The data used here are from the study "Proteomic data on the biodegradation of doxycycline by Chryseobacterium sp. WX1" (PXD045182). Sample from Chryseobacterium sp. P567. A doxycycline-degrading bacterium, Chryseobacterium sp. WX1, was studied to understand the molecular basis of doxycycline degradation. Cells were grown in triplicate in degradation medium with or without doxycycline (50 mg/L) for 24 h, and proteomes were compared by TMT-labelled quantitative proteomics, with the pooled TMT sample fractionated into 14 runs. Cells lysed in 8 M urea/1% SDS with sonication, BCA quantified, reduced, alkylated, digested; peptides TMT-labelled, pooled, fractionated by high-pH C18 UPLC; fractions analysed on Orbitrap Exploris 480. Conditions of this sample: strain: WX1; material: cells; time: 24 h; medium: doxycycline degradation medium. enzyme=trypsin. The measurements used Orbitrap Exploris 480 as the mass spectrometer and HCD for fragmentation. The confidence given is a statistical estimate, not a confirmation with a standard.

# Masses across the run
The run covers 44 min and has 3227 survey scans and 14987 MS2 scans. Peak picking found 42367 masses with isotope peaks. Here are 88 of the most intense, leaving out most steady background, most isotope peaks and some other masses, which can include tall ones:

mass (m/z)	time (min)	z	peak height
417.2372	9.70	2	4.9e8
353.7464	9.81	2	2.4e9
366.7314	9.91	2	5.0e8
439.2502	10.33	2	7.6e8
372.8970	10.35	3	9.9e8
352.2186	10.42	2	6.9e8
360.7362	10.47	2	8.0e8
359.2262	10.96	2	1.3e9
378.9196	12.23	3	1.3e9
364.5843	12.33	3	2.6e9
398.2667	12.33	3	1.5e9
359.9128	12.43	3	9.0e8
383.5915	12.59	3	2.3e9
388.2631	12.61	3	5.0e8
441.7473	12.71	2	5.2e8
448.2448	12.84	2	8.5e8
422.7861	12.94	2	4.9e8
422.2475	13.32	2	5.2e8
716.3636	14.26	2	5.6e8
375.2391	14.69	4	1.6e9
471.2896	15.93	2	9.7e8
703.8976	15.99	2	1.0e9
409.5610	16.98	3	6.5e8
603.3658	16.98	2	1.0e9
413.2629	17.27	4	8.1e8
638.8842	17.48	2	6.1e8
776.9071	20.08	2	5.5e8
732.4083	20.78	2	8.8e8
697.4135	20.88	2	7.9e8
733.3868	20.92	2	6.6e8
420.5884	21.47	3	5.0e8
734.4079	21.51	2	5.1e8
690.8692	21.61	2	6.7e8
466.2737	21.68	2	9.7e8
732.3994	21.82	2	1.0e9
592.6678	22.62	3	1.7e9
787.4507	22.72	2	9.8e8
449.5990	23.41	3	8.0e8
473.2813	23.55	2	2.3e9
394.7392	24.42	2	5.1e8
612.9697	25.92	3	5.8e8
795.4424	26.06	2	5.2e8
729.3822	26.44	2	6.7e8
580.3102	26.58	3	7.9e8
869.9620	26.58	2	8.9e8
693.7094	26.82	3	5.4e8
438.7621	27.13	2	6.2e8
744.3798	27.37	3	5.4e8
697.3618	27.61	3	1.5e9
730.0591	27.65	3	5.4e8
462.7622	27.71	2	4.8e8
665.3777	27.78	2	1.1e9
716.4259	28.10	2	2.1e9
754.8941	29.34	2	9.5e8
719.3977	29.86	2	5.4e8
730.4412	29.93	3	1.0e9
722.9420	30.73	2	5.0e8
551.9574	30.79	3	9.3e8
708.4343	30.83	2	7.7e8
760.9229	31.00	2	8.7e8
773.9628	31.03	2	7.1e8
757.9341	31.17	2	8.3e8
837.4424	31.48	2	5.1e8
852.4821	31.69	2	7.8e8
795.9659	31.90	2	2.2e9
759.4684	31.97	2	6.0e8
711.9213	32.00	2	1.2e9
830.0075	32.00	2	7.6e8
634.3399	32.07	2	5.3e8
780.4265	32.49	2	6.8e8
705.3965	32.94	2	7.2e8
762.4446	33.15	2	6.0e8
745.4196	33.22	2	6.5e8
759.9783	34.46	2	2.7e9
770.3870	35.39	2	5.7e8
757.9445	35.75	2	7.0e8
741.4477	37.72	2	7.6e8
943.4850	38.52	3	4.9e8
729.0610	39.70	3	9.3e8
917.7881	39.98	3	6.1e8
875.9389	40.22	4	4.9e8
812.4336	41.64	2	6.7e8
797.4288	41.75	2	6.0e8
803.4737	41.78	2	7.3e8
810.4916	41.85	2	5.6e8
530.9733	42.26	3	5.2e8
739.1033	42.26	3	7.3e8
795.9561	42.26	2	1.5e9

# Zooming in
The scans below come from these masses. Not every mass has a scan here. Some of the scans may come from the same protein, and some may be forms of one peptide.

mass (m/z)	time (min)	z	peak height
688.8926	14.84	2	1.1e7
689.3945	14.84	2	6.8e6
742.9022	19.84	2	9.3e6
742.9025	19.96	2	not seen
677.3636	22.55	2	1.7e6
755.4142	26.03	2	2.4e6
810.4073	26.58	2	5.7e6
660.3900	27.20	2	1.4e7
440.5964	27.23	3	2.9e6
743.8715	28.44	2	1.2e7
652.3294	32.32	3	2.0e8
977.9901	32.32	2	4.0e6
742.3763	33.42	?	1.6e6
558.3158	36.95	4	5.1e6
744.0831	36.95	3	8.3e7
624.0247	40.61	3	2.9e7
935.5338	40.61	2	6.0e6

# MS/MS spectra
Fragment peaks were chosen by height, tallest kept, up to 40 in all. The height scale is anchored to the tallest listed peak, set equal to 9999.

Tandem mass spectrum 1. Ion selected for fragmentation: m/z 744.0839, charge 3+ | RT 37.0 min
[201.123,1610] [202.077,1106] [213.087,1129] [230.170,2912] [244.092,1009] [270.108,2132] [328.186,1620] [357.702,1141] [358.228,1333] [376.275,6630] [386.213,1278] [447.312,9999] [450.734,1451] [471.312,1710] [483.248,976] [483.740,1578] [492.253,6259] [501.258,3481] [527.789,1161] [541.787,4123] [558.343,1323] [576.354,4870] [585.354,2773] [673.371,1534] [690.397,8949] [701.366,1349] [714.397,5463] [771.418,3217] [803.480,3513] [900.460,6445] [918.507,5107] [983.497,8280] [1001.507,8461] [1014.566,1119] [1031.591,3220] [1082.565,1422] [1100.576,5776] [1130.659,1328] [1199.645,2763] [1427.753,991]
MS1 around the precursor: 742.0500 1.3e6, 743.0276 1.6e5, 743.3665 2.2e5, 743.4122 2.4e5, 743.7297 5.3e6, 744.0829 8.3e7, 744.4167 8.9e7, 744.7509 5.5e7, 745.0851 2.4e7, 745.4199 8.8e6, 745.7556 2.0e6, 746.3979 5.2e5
Peptide matches:
* [+229.1629]-QLNEGETVVLDLNEAK[+229.1629] (secure)
Protein: a variant or close relative of ATP-dependent Clp protease ATP-binding subunit (EU348_18980, A0A411DS13, Chryseobacterium indologenes)
Assignments: y2 447.31, y4 690.40, b7 1001.51, b7-H2O 983.50, y1 376.28, b6 900.46, b8 1100.58, b4 714.40, y6 918.51, y3 576.35, y5 803.48, y7 1031.59, b5 771.42, tag ion 230.17, b3 585.35, b9 1199.65, b2 471.31, internal-VLD 328.19, internal-TV 201.12, y4-NH3 673.37, b8-H2O 1082.57, b1 358.23, y8 1130.66, y3-H2O 558.34, y7-NH3 1014.57, internal-NE 244.09, b11 1427.75

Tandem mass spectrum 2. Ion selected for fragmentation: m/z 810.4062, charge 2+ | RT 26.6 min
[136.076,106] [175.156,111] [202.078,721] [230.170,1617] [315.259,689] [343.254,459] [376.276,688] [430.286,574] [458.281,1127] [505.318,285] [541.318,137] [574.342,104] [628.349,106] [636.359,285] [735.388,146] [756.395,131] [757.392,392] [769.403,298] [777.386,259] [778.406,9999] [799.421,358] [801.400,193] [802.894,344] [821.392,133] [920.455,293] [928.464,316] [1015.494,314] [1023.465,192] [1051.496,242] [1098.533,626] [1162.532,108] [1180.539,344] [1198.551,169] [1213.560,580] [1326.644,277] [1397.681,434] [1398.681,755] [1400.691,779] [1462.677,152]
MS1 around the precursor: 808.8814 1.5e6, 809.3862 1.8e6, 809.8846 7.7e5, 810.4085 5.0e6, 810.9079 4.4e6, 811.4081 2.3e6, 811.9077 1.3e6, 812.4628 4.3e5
Peptide matches:
* [+229.1629]-IDM[+15.9949]SEYMEK[+229.1629] (secure)
Protein: ATP-dependent Clp protease ATP-binding subunit (EU348_18980, A0A411DS13, Chryseobacterium indologenes)
Assignments: parent-CH4SO++ 778.41, tag ion 230.17, b2 458.28, a1 315.26, y1 376.28, y7-CH4SO 1098.53, y8-CH4SO 1213.56, a2 430.29, b1 343.25, b5-CH4SO 757.39, y4 799.42, b8-CH4SO 1180.54, y5 928.46, y6 1015.49, b6-CH4SO 920.46, y3 636.36, y2 505.32, b7-CH4SO 1051.50, parent-H2O++ 801.40, b3-CH4SO 541.32, b5 821.39, y7 1162.53, imm(Y) 136.08, b4-CH4SO 628.35

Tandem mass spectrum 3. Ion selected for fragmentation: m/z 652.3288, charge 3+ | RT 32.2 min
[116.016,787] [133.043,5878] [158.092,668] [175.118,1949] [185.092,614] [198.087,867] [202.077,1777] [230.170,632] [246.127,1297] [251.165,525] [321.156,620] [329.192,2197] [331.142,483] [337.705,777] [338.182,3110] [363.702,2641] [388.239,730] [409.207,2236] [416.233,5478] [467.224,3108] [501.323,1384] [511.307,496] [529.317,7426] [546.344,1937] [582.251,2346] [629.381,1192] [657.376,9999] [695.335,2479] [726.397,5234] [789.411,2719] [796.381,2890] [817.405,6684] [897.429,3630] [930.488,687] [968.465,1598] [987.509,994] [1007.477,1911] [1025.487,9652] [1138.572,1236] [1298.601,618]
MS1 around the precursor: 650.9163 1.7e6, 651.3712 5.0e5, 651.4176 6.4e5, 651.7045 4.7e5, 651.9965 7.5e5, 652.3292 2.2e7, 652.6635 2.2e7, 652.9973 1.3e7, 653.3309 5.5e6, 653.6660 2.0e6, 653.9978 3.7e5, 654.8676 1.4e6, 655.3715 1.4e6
Peptide matches:
* [+229.1629]-GEIQC[+57.0215]IGATTLDEYR (secure)
Protein: ATP-dependent Clp protease ATP-binding subunit (EU348_18980, A0A411DS13, Chryseobacterium indologenes)
Assignments: b4 657.38, y9 1025.49, b3 529.32, b5 817.41, imm(C(cam)) 133.04, b2 416.23, y7 897.43, y2 338.18, y3 467.22, y6 796.38, a5 789.41, y5 695.34, y4 582.25, y1 175.12, y9-H2O 1007.48, y8 968.47, a3 501.32, y10 1138.57, a4 629.38, b7 987.51, a2 388.24, b6 930.49, y1-NH3 158.09, tag ion 230.17, y2-NH3 321.16, y11 1298.60, b3-H2O 511.31, internal-C[+57.0215]IG 331.14

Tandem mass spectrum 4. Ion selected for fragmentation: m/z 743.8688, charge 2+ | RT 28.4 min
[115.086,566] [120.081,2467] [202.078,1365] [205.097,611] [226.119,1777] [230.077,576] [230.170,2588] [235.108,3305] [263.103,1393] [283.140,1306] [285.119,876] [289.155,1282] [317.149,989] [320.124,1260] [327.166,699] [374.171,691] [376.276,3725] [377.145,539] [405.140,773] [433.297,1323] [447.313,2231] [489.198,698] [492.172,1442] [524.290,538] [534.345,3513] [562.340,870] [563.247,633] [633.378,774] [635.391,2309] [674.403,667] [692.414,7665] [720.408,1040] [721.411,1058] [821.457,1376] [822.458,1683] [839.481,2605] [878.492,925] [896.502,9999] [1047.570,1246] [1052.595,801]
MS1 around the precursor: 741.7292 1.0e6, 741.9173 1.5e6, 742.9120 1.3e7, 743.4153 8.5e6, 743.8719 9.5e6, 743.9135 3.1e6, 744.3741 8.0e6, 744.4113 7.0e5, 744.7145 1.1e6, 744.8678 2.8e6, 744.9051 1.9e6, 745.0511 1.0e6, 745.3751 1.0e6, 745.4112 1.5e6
Peptide matches:
* DFGDGVGFGTSAK[+229.1629] (secure)
Protein: ATP-dependent Clp protease ATP-binding subunit (EU348_18980, A0A411DS13, Chryseobacterium indologenes)
Assignments: y7 896.50, y5 692.41, y1 376.28, y3 534.35, a2 235.11, y6 839.48, tag ion 230.17, imm(F) 120.08, y4 635.39, y2 447.31, y6-NH3 822.46, b5 492.17, b2 263.10, b3 320.12, y7-H2O 878.49, y9 1052.60, y5-H2O 674.40, internal-FG 205.10, internal-GDG 230.08, internal-FGDG 377.15

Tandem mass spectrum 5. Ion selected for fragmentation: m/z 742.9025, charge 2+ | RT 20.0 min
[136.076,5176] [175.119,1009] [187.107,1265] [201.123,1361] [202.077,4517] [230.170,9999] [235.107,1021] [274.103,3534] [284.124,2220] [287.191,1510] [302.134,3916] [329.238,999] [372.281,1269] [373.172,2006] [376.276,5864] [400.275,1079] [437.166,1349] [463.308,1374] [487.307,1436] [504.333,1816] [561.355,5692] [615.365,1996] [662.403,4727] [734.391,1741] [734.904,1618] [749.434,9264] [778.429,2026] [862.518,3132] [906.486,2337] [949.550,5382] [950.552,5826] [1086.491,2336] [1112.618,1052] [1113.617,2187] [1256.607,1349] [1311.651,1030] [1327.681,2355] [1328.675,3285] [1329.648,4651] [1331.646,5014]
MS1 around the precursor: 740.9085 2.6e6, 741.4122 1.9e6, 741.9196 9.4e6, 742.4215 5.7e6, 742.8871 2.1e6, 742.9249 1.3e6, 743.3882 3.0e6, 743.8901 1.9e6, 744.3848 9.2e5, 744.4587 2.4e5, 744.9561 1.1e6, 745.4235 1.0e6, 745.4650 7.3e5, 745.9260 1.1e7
Peptide matches:
* [+229.1629]-VNTAYEDSK[+229.1629] (secure)
Protein: P-type Zn(2+) transporter (AOB46_14800, A0A0N0ZTF3, Chryseobacterium indologenes)
Assignments: tag ion 230.17, y1 376.28, imm(Y) 136.08, b5 778.43, b4 615.37, parent-NH3++ 734.39, y2 463.31, b1 329.24

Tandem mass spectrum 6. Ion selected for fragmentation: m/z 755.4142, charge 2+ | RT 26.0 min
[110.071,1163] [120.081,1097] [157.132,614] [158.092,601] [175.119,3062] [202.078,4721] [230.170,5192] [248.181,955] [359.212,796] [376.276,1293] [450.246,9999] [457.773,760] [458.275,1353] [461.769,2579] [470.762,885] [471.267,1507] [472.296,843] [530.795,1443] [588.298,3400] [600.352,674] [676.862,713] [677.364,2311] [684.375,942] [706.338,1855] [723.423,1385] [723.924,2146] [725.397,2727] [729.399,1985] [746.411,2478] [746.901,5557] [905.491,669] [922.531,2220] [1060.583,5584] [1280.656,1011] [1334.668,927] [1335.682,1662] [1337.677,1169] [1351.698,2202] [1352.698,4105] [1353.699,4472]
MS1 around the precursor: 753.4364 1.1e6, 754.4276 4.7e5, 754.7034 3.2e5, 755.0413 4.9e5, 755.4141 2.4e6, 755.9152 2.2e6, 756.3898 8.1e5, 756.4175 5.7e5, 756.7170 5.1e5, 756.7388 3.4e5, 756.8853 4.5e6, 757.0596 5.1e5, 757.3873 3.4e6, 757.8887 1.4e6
Peptide matches: unknown

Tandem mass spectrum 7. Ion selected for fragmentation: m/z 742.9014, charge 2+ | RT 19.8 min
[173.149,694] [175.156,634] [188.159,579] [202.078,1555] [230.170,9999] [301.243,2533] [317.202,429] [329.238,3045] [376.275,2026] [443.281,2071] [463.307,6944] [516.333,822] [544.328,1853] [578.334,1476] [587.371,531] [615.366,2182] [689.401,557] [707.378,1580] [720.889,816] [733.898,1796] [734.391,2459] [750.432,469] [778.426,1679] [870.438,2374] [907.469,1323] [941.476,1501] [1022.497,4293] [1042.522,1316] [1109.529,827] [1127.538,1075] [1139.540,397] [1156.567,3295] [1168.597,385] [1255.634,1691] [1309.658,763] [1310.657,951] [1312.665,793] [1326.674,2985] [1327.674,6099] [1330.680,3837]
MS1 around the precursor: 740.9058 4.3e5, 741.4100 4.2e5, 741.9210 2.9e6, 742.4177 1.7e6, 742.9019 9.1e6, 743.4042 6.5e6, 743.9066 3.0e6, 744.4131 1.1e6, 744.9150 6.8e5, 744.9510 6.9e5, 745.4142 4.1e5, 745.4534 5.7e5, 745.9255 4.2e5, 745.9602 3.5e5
The same precursor as scan 5 and at about the same time. Shared peaks include that scan's b1, b4, b5, y1 and y2.
Peptide matches:
* [+229.1629]-VNTAYEDSK[+229.1629] (secure)
Protein: P-type Zn(2+) transporter (AOB46_14800, A0A0N0ZTF3, Chryseobacterium indologenes)
Assignments: tag ion 230.17, y2 463.31, b7 1022.50, y8 1156.57, b1 329.24, a1 301.24, parent-NH3++ 734.39, y5 870.44, b4 615.37, b2 443.28, y1 376.28, b3 544.33, parent-H2O++ 733.90, b5 778.43, y4 707.38, y6 941.48, y3 578.33, b6 907.47, y7 1042.52, b8 1109.53, a3 516.33, a4 587.37, a5 750.43, y8-NH3 1139.54

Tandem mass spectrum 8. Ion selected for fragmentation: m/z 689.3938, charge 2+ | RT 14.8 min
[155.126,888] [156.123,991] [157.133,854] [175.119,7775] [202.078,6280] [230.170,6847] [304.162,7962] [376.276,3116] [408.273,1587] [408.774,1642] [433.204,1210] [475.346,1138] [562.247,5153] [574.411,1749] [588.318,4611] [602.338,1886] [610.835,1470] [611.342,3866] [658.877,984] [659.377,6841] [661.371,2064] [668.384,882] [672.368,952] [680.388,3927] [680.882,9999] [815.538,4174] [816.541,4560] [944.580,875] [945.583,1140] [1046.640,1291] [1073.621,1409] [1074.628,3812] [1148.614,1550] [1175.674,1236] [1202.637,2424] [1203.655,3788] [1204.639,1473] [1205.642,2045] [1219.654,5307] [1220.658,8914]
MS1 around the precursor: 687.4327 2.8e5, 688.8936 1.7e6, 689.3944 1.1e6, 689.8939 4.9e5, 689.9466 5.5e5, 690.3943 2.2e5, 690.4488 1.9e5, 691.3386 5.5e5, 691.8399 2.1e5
Peptide matches:
* [+229.1629]-LK[+229.1629]DEEER selected as M+1 (probable)
Protein: ATP-dependent Clp protease ATP-binding subunit (EU348_18980, A0A411DS13, Chryseobacterium indologenes)
Assignments: y2 304.16, y1 175.12, tag ion 230.17, y4 562.25, b3 M+1 816.54, b3 815.54, b5 M+1 1074.63, internal-K[+229.1629]DE 602.34, b5 1073.62, y3 433.20, b4 M+1 945.58, b4 944.58

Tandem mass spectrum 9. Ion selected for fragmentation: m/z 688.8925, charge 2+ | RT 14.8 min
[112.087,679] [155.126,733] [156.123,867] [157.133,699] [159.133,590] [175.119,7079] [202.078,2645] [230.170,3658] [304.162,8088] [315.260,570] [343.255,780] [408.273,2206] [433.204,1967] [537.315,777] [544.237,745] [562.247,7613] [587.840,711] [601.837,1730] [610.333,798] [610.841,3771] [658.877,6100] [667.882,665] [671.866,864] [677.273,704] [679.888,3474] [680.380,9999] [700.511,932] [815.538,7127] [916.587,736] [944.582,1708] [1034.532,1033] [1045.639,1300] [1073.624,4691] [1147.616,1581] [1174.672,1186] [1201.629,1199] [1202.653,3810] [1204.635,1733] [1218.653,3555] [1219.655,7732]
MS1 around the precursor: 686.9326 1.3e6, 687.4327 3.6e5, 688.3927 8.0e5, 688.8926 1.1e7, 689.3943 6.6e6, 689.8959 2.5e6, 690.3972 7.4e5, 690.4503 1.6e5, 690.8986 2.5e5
Peptide matches:
* [+229.1629]-LK[+229.1629]DEEER (secure)
Protein: ATP-dependent Clp protease ATP-binding subunit (EU348_18980, A0A411DS13, Chryseobacterium indologenes)
Assignments: parent-NH3++ 680.38, y2 304.16, y4 562.25, b3 815.54, y1 175.12, b5 1073.62, tag ion 230.17, parent-H2O++ 679.89, y3 433.20, b6++ 601.84, b4 944.58, y6 1034.53, b2 700.51, b1 343.26, b5++ 537.32, y4-H2O 544.24, a4 916.59, y5 677.27, imm(R-NH3) 112.09, a1 315.26

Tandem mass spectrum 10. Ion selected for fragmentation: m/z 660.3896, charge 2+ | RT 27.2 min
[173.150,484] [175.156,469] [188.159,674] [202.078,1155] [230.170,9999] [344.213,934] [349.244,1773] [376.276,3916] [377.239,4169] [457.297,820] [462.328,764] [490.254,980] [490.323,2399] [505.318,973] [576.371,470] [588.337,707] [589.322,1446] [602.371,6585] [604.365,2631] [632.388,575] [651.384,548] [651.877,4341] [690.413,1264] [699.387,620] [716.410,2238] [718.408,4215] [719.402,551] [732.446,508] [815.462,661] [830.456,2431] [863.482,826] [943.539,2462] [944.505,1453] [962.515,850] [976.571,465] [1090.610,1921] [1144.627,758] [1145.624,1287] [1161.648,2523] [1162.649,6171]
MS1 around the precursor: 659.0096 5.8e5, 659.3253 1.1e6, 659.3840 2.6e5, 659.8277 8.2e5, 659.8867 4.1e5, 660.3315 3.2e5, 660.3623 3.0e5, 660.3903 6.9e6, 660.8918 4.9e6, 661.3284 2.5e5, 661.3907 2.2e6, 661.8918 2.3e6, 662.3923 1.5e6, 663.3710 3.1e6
Peptide matches:
* [+229.1629]-FLNNPEK[+229.1629] (secure)
Protein: Response regulator transcription factor (EU348_19485, A0A411DSD7, Chryseobacterium indologenes)
Assignments: tag ion 230.17, y3 602.37, parent-NH3++ 651.88, b4 718.41, b1 377.24, y1 376.28, b3 604.37, y6 943.54, y5 830.46, b2 490.32, y4 716.41, a1 349.24, b6 944.51, a4 690.41, y2 505.32, a2 462.33, b5 815.46, y4-NH3 699.39, parent-H2O++ 651.38, a3 576.37

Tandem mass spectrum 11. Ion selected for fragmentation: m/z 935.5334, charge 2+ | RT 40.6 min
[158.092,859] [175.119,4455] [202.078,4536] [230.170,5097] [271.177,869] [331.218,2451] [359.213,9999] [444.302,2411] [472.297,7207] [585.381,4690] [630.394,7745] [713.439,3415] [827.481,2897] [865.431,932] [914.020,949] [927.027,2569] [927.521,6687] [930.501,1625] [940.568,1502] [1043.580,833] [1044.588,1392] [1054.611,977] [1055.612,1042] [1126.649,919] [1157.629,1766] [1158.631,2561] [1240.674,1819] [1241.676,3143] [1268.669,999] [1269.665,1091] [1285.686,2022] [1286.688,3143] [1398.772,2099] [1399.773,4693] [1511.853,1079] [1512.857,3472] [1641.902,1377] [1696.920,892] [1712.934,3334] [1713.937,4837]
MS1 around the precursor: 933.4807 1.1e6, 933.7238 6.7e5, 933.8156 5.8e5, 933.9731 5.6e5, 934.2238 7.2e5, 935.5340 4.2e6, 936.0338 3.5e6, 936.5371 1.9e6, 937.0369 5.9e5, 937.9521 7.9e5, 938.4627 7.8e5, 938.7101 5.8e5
Peptide matches:
* [+229.1629]-EILQNLNADLTQIR (secure)
Protein: ATP-dependent Clp protease ATP-binding subunit (EU348_18980, A0A411DS13, Chryseobacterium indologenes)
Assignments: b1 359.21, y5 630.39, b2 472.30, tag ion 230.17, b3 585.38, y1 175.12, b4 713.44, y11 M+1 1286.69, b5 827.48, parent-NH3++ 927.03, a1 331.22, a2 444.30, y12 1398.77, y11 1285.69, b9 1240.67, y10 1157.63, y8 930.50, b6 940.57, y11-NH3 M+1 1269.67, y13 1511.85, b7 M+1 1055.61, y11-NH3 1268.67, b7 1054.61, y2-NH3 271.18, y1-NH3 158.09, y9 1043.58

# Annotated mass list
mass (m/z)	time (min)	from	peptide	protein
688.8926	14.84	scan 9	[+229.1629]-LK[+229.1629]DEEER	ATP-dependent Clp protease ATP-binding subunit (A0A411DS13)
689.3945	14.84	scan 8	[+229.1629]-LK[+229.1629]DEEER selected as M+1	ATP-dependent Clp protease ATP-binding subunit (A0A411DS13)
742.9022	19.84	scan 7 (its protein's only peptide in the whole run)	[+229.1629]-VNTAYEDSK[+229.1629]	P-type Zn(2+) transporter (A0A0N0ZTF3) (rests on one peptide)
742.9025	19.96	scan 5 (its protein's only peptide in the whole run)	[+229.1629]-VNTAYEDSK[+229.1629]	P-type Zn(2+) transporter (A0A0N0ZTF3) (rests on one peptide)
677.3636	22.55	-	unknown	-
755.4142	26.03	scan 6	unknown	-
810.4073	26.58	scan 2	[+229.1629]-IDM[+15.9949]SEYMEK[+229.1629]	ATP-dependent Clp protease ATP-binding subunit (A0A411DS13)
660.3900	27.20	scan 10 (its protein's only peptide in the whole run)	[+229.1629]-FLNNPEK[+229.1629]	Response regulator transcription factor (A0A411DSD7) (rests on one peptide)
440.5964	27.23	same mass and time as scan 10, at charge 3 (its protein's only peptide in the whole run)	[+229.1629]-FLNNPEK[+229.1629]	Response regulator transcription factor (A0A411DSD7) (rests on one peptide)
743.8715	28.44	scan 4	DFGDGVGFGTSAK[+229.1629]	ATP-dependent Clp protease ATP-binding subunit (A0A411DS13)
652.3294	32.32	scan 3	[+229.1629]-GEIQC[+57.0215]IGATTLDEYR	ATP-dependent Clp protease ATP-binding subunit (A0A411DS13)
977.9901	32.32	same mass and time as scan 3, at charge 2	[+229.1629]-GEIQC[+57.0215]IGATTLDEYR	ATP-dependent Clp protease ATP-binding subunit (A0A411DS13)
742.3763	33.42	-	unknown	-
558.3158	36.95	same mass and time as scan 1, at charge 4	[+229.1629]-QLNEGETVVLDLNEAK[+229.1629]	a variant or close relative of ATP-dependent Clp protease ATP-binding subunit (A0A411DS13)
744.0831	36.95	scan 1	[+229.1629]-QLNEGETVVLDLNEAK[+229.1629]	a variant or close relative of ATP-dependent Clp protease ATP-binding subunit (A0A411DS13)
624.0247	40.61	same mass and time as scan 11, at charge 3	[+229.1629]-EILQNLNADLTQIR	ATP-dependent Clp protease ATP-binding subunit (A0A411DS13)
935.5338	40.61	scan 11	[+229.1629]-EILQNLNADLTQIR	ATP-dependent Clp protease ATP-binding subunit (A0A411DS13)

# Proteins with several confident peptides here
- Scans 1, 2, 3, 4, 8, 9 and 11: 6 peptides of ATP-dependent Clp protease ATP-binding subunit (EU348_18980, A0A411DS13, Chryseobacterium indologenes) or of its close relatives.